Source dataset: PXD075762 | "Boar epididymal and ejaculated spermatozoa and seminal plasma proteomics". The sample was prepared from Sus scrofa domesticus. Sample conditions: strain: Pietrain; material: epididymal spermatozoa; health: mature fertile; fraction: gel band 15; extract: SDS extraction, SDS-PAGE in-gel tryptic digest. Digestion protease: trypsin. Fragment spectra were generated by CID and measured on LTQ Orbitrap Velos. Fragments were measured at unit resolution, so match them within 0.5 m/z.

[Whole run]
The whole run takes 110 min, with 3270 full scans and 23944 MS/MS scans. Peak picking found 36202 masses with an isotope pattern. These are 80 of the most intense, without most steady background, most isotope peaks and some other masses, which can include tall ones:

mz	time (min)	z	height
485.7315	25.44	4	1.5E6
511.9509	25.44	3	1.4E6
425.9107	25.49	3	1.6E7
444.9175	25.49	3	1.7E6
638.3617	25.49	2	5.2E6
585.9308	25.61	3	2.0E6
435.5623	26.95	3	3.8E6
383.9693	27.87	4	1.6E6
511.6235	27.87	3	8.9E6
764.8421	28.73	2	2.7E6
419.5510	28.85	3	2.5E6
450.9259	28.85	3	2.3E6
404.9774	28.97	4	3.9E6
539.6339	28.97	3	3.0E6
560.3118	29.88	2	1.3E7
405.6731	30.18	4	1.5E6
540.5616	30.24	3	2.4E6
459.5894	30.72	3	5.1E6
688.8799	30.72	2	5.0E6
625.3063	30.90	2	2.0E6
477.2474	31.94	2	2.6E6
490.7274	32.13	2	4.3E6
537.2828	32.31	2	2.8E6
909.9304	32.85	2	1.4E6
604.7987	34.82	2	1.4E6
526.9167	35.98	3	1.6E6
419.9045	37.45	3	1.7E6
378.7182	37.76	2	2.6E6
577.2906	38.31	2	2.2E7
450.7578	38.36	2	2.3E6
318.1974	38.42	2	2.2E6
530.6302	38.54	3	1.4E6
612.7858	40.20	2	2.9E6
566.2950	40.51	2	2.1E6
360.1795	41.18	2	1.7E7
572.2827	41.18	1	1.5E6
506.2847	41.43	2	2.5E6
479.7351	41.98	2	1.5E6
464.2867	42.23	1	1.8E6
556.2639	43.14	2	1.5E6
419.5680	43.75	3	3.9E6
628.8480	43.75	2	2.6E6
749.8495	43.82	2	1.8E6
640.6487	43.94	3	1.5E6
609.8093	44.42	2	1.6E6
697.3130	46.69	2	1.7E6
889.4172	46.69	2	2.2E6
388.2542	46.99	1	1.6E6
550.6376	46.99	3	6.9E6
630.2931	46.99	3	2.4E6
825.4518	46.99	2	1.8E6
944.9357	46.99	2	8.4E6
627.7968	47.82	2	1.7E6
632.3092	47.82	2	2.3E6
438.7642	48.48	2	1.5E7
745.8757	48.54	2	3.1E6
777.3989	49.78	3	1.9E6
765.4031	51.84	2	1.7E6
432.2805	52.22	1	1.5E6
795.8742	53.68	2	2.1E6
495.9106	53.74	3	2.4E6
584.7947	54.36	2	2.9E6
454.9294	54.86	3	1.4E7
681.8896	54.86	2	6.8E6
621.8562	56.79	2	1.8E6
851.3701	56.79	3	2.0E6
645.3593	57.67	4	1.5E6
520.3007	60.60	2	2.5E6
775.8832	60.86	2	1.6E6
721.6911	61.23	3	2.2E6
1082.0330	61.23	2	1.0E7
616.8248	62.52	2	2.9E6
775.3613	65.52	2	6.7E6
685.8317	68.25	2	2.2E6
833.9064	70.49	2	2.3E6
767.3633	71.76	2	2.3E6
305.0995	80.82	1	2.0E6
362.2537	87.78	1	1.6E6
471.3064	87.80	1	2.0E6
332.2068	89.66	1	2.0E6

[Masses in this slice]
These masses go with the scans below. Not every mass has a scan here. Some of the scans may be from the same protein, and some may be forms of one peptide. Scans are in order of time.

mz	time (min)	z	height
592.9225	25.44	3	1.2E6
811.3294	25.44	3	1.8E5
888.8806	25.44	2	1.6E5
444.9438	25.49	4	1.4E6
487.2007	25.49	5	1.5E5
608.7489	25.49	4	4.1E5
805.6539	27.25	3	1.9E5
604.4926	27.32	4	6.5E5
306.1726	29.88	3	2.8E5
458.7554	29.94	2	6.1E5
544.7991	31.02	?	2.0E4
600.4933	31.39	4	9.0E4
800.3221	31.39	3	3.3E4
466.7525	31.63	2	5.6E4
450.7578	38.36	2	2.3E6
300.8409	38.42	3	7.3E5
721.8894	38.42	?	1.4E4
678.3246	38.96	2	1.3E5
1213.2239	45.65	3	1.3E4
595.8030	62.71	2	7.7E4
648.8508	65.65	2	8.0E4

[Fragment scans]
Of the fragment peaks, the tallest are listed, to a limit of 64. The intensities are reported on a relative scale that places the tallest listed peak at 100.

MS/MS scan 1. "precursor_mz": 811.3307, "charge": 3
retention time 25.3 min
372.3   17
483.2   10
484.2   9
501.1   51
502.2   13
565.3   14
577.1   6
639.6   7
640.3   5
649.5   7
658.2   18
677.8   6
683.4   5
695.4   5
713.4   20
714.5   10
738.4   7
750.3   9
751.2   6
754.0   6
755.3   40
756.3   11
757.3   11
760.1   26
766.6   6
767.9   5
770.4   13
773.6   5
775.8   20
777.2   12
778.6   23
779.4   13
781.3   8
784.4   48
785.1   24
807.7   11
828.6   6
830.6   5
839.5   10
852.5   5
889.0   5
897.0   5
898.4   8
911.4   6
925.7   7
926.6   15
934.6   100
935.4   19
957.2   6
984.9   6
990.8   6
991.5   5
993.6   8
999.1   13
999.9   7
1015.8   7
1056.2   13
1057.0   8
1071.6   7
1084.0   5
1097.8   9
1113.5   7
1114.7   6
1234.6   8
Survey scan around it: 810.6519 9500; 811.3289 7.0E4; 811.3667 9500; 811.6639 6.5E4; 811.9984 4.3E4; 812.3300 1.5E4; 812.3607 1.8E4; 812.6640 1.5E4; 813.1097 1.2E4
First choice: C(cam)C(cam)YRDGVC(cam)YHQRPDENM(ox)R
Match confidence: near certain, 99%
Peaks accounted for:
565.3  y4
640.3  b4
750.3  b11 2+
755.3  b5
756.3  b5 M+1
777.2  y6
828.6  b12 2+
839.5  y13 2+
897.0  y14 2+
911.4  b7
934.6  b14 2+
999.1  b15 2+
1056.2  b16 2+
1234.6  b9

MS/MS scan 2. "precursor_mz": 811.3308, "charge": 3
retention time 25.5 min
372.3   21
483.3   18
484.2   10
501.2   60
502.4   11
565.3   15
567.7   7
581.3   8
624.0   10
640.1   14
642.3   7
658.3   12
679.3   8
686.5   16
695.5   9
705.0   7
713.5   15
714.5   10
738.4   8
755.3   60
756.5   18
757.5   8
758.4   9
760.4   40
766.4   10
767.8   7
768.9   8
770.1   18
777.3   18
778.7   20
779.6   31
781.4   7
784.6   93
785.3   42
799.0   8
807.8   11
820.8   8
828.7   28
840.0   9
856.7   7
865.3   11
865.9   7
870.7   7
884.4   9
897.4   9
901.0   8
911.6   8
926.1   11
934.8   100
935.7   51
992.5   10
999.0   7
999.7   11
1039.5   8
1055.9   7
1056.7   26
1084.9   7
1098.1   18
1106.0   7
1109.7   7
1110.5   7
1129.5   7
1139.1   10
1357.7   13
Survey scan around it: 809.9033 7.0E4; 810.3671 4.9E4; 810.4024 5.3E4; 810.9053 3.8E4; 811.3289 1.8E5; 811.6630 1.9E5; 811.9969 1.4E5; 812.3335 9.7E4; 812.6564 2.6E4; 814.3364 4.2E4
Same precursor as scan 1 and at about the same time. Recurring here: scan 1's b5, b7, b12 2+, b14 2+, b15 2+, b16 2+, y4 and y6.
First choice: C(cam)C(cam)YRDGVC(cam)YHQRPDENM(ox)R
Match confidence: near certain, 99%
Peaks accounted for:
565.3  y4
640.1  b4
686.5  b10 2+
755.3  b5
777.3  y6
828.7  b12 2+
911.6  b7
934.8  b14 2+
999.0  b15 2+
1055.9  b16 2+
1056.7  y16 2+
1129.5  b17 2+

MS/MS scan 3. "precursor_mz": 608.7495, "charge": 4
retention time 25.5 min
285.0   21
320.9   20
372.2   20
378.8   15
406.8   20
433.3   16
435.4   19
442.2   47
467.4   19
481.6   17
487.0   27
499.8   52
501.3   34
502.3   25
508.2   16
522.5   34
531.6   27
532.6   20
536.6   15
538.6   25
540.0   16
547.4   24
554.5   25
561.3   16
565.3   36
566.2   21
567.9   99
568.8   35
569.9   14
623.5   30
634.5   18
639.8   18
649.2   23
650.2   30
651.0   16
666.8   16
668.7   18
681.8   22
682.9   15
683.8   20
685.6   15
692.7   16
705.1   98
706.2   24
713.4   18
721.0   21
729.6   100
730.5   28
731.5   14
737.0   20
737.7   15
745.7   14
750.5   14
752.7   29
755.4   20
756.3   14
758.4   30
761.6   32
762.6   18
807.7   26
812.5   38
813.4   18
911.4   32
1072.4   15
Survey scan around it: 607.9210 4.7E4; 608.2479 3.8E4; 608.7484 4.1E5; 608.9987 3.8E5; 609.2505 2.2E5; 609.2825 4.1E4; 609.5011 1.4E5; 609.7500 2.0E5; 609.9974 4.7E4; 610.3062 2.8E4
Same neutral mass as scan 1, in a different charge state and at about the same time. Recurring here: scan 1's b5, b7, b11 2+ and y4.
First choice: C(cam)C(cam)YRDGVC(cam)YHQRPDENM(ox)R
Match confidence: near certain, 99%
Peaks accounted for:
406.8  b6 2+
467.4  y7 2+
531.6  y8 2+
565.3  y4
623.5  b14 3+
705.1  y16 3+
750.5  b11 2+
755.4  b5
761.6  y11 2+
812.5  b6
813.4  b6 M+1
911.4  b7

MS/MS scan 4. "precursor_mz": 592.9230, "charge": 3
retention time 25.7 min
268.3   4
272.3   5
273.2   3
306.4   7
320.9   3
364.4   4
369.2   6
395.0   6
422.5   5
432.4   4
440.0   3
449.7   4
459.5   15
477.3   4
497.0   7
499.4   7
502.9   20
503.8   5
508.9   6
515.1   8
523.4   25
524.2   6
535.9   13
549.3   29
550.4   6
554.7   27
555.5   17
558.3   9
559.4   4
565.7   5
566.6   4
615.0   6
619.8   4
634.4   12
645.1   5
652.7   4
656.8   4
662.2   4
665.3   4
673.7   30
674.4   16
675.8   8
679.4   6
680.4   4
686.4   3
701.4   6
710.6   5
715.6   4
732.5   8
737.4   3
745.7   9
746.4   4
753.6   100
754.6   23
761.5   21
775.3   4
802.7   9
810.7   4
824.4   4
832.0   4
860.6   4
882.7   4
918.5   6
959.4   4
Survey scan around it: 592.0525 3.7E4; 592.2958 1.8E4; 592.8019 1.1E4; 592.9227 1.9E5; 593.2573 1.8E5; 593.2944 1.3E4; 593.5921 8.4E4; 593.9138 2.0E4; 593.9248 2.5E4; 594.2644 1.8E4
First choice: DGVC(cam)YHQRPDENMR
Match confidence: near certain, 99%
Peaks accounted for:
272.3  b3
306.4  y2
432.4  b4
459.5  y7 2+
502.9  y11 3+
523.4  y8 2+
535.9  y12 3+
549.3  y4
550.4  y4 M+1
554.7  y13 3+
673.7  y10 2+
732.5  b6
753.6  y11 2+
761.5  y6
860.6  b7

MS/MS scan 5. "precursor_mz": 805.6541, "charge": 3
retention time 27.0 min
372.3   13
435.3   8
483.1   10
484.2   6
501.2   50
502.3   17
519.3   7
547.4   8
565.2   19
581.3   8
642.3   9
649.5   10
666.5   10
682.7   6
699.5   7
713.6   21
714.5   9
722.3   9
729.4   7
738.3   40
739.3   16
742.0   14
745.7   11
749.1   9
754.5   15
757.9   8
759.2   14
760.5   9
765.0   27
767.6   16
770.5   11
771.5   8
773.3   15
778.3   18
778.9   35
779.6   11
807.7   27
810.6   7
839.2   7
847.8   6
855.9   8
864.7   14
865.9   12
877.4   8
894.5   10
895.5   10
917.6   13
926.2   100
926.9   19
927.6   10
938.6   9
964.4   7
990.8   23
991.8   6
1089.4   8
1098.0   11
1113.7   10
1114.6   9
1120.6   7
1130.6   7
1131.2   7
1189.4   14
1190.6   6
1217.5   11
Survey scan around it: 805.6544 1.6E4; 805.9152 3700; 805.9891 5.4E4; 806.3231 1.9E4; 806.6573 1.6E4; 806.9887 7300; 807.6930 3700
First choice: C(pyrocam)C(cam)YRDGVC(cam)YHQRPDENM(ox)R
Match confidence: long shot, 35%
Not ruled out: anything else (likely, 65%)
Peaks accounted for:
565.2  y4
738.3  b5
739.3  b5 M+1
742.0  b11 2+
778.3  b6-NH3
839.2  y13 2+
877.4  b7-NH3
894.5  b7
926.2  b14 2+
990.8  b15 2+
1217.5  b9

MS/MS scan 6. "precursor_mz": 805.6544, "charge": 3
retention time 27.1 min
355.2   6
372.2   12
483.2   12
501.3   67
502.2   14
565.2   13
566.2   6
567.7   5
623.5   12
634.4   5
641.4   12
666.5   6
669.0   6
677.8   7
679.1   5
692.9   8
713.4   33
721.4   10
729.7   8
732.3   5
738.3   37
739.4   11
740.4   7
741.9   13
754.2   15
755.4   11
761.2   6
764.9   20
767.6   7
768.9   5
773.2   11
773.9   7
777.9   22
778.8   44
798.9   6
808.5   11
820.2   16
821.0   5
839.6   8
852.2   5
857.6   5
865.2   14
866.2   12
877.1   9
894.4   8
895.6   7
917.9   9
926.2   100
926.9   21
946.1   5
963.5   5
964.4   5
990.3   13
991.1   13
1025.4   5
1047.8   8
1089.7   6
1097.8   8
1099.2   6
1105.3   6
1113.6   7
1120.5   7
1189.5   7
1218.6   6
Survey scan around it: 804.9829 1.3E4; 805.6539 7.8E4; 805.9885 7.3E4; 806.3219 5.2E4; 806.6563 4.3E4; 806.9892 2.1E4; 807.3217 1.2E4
Compared with scan 3, the neutral mass is about 17.03 Da lighter. Recurring here: scan 3's y4. Shifted by that mass, divided by the ion's charge: that scan's b5 to 738.3, b7 to 894.4, b11 2+ to 741.9.
First choice: C(pyrocam)C(cam)YRDGVC(cam)YHQRPDENM(ox)R
Match confidence: likely, 70%
Not ruled out: anything else (long shot, 30%)
Peaks accounted for:
565.2  y4
566.2  y4 M+1
623.5  b4
677.8  b10 2+
721.4  b5-NH3
738.3  b5
739.4  b5 M+1
741.9  b11 2+
820.2  b12 2+
839.6  y13 2+
894.4  b7
926.2  b14 2+
990.3  b15 2+
1047.8  b16 2+ or y16-H2O 2+

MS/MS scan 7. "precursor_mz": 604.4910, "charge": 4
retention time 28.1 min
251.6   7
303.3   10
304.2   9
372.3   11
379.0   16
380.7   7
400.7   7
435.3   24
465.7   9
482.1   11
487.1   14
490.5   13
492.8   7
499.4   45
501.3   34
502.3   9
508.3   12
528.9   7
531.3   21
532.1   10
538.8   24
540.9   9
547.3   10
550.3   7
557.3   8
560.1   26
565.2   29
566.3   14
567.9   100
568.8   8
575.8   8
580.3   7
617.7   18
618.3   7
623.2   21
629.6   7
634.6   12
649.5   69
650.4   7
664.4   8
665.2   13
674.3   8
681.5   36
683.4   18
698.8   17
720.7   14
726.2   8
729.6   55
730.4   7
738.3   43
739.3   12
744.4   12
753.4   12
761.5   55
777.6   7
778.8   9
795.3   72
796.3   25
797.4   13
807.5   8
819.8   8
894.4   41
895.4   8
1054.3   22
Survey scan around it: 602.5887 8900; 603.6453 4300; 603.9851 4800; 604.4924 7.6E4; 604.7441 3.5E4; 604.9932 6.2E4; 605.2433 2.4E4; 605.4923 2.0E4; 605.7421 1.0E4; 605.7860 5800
Compared with scan 3, the neutral mass is about 17.03 Da lighter. The peaks in common include that scan's y4, y8 2+ and y11 2+. Shifted by that mass: scan 3's b5 to 738.3, b6 to 795.3, b7 to 894.4.
First choice: C(pyrocam)C(cam)YRDGVC(cam)YHQRPDENM(ox)R
Match confidence: very likely, 85%
Not ruled out: anything else (long shot, 15%)
Peaks accounted for:
531.3  y8 2+
547.3  y4-H2O or b12 3+
560.1  y13 3+
565.2  y4
566.3  y4 M+1
623.2  b4
681.5  y10 2+
738.3  b5
739.3  b5 M+1
761.5  y11 2+
795.3  b6
796.3  b6 M+1
819.8  b12 2+
894.4  b7
895.4  b7 M+1
1054.3  b8

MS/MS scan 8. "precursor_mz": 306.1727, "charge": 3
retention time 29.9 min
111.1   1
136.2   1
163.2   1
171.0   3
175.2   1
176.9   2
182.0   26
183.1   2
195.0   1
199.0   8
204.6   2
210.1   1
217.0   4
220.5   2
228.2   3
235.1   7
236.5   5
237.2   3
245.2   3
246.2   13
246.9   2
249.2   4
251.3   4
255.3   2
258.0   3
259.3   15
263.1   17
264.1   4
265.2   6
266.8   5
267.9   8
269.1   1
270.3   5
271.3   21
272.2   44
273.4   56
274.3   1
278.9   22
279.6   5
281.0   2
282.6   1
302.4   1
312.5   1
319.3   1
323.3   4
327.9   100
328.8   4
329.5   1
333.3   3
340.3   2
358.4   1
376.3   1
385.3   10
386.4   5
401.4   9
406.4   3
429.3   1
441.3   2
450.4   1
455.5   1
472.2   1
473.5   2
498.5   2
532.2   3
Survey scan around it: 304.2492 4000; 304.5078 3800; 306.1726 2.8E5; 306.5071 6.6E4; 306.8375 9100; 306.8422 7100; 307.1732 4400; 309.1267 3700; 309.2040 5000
First choice: DM(ox)LRLPR
Match confidence: near certain, 99%
Peaks accounted for:
235.1  a2
263.1  b2
266.8  b4 2+
267.9  y6 3+
271.3  y4 2+
272.2  y2
323.3  b5 2+
327.9  y5 2+
385.3  y3
401.4  y6 2+
532.2  b4

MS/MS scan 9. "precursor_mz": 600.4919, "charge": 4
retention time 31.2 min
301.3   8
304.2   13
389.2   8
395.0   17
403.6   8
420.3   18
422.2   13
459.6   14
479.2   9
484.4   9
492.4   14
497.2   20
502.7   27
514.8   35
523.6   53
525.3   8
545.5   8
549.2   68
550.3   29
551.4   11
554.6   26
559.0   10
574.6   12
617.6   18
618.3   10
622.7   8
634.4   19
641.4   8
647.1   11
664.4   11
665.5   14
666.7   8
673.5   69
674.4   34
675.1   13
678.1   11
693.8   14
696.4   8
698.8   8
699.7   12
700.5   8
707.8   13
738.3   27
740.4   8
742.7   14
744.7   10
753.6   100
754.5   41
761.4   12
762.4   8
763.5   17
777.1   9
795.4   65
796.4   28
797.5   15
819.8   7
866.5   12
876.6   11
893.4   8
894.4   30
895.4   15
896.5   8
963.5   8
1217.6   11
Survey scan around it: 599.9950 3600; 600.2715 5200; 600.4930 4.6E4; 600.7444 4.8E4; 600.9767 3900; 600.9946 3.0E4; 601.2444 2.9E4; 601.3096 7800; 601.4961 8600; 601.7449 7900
Against scan 7, the neutral mass is about 16.00 Da lighter. Recurring here: that scan's b5, b6, b7 and b12 2+. Moved by the same mass, divided by the ion's charge: scan 7's y4 to 549.2, y8 2+ to 523.6, y10 2+ to 673.5, y11 2+ to 753.6.
First choice: C(pyrocam)C(cam)YRDGVC(cam)YHQRPDENMR
Match confidence: very likely, 85%
Not ruled out: anything else (long shot, 15%)
Peaks accounted for:
304.2  b2
420.3  y3
523.6  y8 2+
549.2  y4
550.3  y4 M+1
664.4  y5
673.5  y10 2+
678.1  b10 2+
698.8  b16 3+
699.7  y16 3+
738.3  b5
742.7  b17 3+
753.6  y11 2+
761.4  y6
795.4  b6
796.4  b6 M+1
819.8  b12 2+
894.4  b7
895.4  b7 M+1
1217.6  b9

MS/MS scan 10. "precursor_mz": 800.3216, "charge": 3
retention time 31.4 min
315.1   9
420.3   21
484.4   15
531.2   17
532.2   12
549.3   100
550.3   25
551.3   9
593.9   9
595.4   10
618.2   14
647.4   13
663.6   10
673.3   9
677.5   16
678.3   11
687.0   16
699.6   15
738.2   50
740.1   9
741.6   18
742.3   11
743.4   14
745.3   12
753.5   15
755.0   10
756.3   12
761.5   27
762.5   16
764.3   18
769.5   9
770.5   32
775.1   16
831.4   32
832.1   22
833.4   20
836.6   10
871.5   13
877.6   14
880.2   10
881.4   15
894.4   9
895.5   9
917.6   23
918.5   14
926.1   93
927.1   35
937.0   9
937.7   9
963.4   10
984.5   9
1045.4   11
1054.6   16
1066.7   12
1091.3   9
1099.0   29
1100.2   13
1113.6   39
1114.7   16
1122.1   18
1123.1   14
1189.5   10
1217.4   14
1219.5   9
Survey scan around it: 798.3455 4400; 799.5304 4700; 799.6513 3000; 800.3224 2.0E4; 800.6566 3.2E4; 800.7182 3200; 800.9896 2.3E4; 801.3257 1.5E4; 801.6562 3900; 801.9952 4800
Same neutral mass as scan 9, at another charge and at about the same time. Shared peaks include that scan's b7, b9, y3, y4, y6, y10 2+, y11 2+ and y16 3+.
First choice: C(pyrocam)C(cam)YRDGVC(cam)YHQRPDENMR
Match confidence: likely, 70%
Not ruled out: anything else (long shot, 30%)
Peaks accounted for:
420.3  y3
549.3  y4
550.3  y4 M+1
673.3  y10 2+
699.6  y16 3+
738.2  b5
753.5  y11 2+
761.5  y6
762.5  y6 M+1
831.4  y13 2+
894.4  b7
917.6  y7
918.5  y7 M+1
926.1  b14 2+
1045.4  y8
1054.6  b8
1217.4  b9

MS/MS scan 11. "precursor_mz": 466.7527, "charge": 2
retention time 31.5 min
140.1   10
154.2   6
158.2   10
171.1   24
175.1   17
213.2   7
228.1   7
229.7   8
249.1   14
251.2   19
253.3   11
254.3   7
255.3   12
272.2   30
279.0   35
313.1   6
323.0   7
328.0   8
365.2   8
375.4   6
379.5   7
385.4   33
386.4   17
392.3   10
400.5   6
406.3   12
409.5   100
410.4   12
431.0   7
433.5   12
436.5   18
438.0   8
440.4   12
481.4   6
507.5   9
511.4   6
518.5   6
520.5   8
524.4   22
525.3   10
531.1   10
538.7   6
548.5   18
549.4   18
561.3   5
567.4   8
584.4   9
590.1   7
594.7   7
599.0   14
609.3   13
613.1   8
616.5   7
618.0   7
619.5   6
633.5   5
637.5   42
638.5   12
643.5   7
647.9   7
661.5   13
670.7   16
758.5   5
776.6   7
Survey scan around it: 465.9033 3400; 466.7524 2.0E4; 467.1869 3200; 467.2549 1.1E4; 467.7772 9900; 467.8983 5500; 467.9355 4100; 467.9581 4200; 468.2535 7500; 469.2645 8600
Against scan 8, the neutral mass is about 15.99 Da heavier. The peaks in common include scan 8's y2, y3 and y5 2+. Shifted by that mass, divided by the ion's charge: that scan's b2 to 279.0, b4 to 548.5, y6 2+ to 409.5.
First choice: DM(diox)LRLPR
Match confidence: very likely, 90%
Peaks accounted for:
158.2  y1-NH3
175.1  y1
251.2  a2
255.3  y2-NH3
272.2  y2
279.0  b2
328.0  y5 2+
385.4  y3
392.3  b3
409.5  y6 2+
524.4  y4-NH3
525.3  y4-NH3 M+1
548.5  b4
637.5  y5-NH3
638.5  y5-NH3 M+1
643.5  b5-H2O
661.5  b5
758.5  b6

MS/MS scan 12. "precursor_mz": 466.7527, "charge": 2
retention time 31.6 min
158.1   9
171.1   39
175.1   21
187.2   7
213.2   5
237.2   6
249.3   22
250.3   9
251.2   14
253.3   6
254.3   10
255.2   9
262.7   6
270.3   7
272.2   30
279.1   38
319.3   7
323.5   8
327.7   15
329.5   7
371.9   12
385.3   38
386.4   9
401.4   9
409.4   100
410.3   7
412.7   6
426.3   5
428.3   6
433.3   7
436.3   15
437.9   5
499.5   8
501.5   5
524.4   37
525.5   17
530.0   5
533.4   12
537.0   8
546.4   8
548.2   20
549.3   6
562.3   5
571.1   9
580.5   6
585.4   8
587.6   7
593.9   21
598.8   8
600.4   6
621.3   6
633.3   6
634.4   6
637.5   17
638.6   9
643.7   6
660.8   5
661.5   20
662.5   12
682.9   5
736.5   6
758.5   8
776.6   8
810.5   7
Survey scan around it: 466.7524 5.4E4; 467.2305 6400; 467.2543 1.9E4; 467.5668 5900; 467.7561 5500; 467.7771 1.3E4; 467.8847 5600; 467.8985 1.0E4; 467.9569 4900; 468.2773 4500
Same precursor as scan 11 and at about the same time. The peaks in common include that scan's b2, b4, b6, y1, y2, y3, y5 2+ and y6 2+.
First choice: DM(diox)LRLPR
Match confidence: very likely, 90%
Peaks accounted for:
158.1  y1-NH3
175.1  y1
251.2  a2
254.3  y2-H2O
272.2  y2
279.1  b2
327.7  y5 2+
385.3  y3
386.4  y3 M+1
409.4  y6 2+
524.4  y4-NH3
525.5  y4-NH3 M+1
548.2  b4
549.3  b4 M+1
637.5  y5-NH3
638.6  y5-NH3 M+1
758.5  b6

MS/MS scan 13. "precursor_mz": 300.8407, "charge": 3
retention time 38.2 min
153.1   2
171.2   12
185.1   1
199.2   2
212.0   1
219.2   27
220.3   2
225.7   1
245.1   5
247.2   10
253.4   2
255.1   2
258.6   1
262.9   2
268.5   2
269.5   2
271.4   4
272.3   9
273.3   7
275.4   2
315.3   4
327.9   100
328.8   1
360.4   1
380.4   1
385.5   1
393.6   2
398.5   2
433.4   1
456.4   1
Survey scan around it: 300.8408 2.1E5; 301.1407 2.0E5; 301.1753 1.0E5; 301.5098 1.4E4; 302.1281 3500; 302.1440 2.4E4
Relative to scan 8, this peptide measures about 16.00 Da lighter. The peaks in common include that scan's y2, y4 2+ and y5 2+. Moved by the same mass, divided by the ion's charge: scan 8's b2 to 247.2, b5 2+ to 315.3.
First choice: DMLRLPR
Match confidence: near certain, 99%
Peaks accounted for:
219.2  a2 or y5 3+
247.2  b2
255.1  y2-NH3
271.4  y4 2+
272.3  y2
315.3  b5 2+
327.9  y5 2+

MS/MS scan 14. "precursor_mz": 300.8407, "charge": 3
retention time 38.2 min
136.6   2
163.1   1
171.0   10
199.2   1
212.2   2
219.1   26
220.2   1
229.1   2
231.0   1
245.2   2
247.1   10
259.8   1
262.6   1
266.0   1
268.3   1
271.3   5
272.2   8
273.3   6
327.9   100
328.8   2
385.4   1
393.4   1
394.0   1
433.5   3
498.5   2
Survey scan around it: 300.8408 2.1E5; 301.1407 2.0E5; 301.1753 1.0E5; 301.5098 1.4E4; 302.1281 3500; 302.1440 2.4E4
Same precursor as scan 13 and at about the same time. Shared peaks include scan 13's b2, y2, y4 2+ and y5 2+.
First choice: DMLRLPR
Match confidence: near certain, 99%
Peaks accounted for:
219.1  a2 or y5 3+
229.1  b2-H2O
247.1  b2
271.3  y4 2+
272.2  y2
327.9  y5 2+

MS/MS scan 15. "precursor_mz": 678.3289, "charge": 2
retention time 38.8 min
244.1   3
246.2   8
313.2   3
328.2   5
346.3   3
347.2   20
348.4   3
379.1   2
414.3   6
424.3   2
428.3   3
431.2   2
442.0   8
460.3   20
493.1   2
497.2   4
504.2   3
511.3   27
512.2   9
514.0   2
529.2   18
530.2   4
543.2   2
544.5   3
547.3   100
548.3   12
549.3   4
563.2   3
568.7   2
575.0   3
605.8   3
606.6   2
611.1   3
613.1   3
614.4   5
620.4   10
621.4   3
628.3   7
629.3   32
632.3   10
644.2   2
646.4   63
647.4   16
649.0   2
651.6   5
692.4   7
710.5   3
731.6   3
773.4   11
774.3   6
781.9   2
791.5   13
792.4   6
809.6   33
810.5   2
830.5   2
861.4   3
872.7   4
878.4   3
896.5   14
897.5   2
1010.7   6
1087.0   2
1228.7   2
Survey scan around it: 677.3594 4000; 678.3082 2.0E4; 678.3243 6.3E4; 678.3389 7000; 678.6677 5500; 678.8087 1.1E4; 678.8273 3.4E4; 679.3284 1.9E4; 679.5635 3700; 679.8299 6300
First choice: ESENSYVSLTAR
Match confidence: near certain, 99%
Peaks accounted for:
246.2  y2
328.2  b3-H2O
346.3  b3
347.2  y3
460.3  y4 or b4
529.2  b5-H2O
547.3  b5 or y5
629.3  y6-NH3
646.4  y6
647.4  y6 M+1
692.4  b6-H2O
710.5  b6
791.5  y7-H2O or b7-H2O
809.6  y7
810.5  y7 M+1
878.4  b8-H2O
896.5  y8 or b8
1010.7  y9

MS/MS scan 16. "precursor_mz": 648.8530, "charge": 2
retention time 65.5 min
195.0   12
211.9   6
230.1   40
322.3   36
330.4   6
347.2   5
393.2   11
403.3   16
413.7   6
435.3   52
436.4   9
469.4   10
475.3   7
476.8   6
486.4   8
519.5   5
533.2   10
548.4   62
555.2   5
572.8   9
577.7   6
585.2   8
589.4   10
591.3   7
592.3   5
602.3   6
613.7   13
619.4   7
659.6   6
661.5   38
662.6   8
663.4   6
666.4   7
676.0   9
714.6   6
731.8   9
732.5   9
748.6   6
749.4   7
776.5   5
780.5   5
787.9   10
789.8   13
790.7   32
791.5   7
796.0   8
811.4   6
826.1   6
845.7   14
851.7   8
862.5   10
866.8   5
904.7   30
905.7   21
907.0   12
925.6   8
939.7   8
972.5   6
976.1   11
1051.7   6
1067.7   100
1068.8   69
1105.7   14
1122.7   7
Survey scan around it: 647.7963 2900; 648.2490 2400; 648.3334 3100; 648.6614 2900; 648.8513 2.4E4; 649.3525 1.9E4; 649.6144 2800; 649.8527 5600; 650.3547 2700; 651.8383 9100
First choice: TQYNEILLFR
Match confidence: near certain, 99%
Peaks accounted for:
230.1  b2
322.3  y2
393.2  b3
435.3  y3
436.4  y3 M+1
548.4  y4
589.4  y9-H2O 2+
619.4  b5-NH3
661.5  y5
662.6  y5 M+1
749.4  b6
790.7  y6
862.5  b7
904.7  y7
905.7  y7 M+1
1067.7  y8
1068.8  y8 M+1
1122.7  b9

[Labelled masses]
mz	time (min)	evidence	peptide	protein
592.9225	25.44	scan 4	DGVC(cam)YHQRPDENMR	TMEM190
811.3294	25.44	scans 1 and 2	C(cam)C(cam)YRDGVC(cam)YHQRPDENM(ox)R	TMEM190
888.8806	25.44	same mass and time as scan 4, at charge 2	DGVC(cam)YHQRPDENMR	TMEM190
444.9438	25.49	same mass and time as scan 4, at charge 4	DGVC(cam)YHQRPDENMR	TMEM190
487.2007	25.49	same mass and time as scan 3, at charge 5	C(cam)C(cam)YRDGVC(cam)YHQRPDENM(ox)R	TMEM190
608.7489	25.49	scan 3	C(cam)C(cam)YRDGVC(cam)YHQRPDENM(ox)R	TMEM190
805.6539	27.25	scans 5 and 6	C(pyrocam)C(cam)YRDGVC(cam)YHQRPDENM(ox)R (uncertain)	TMEM190, if the peptide is right
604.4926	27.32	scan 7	C(pyrocam)C(cam)YRDGVC(cam)YHQRPDENM(ox)R	TMEM190
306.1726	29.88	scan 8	DM(ox)LRLPR	TMEM190
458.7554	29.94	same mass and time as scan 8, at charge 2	DM(ox)LRLPR	TMEM190
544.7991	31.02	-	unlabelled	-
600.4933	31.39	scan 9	C(pyrocam)C(cam)YRDGVC(cam)YHQRPDENMR	TMEM190
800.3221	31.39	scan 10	C(pyrocam)C(cam)YRDGVC(cam)YHQRPDENMR (uncertain)	TMEM190, if the peptide is right
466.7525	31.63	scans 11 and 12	DM(diox)LRLPR	TMEM190
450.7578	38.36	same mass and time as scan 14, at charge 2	DMLRLPR	TMEM190
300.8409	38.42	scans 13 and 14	DMLRLPR	TMEM190
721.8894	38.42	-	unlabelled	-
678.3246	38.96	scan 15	ESENSYVSLTAR	CRP
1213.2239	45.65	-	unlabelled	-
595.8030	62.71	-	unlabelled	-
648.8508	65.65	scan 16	TQYNEILLFR	CRP

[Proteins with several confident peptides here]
- Scans 1, 2, 3, 4, 7, 8, 9, 11, 12, 13 and 14: 3 peptides of Transmembrane protein 190 (TMEM190, A0A8D1UJD2). These scans cover residues 60-77 and 108-114 of its 181 residues. Scans 5, 6 and 10 may belong here too.
- Scans 15 and 16: 2 peptides of C-reactive protein (CRP, O19062). These scans cover residues 33-44 and 75-84 of its 222 residues.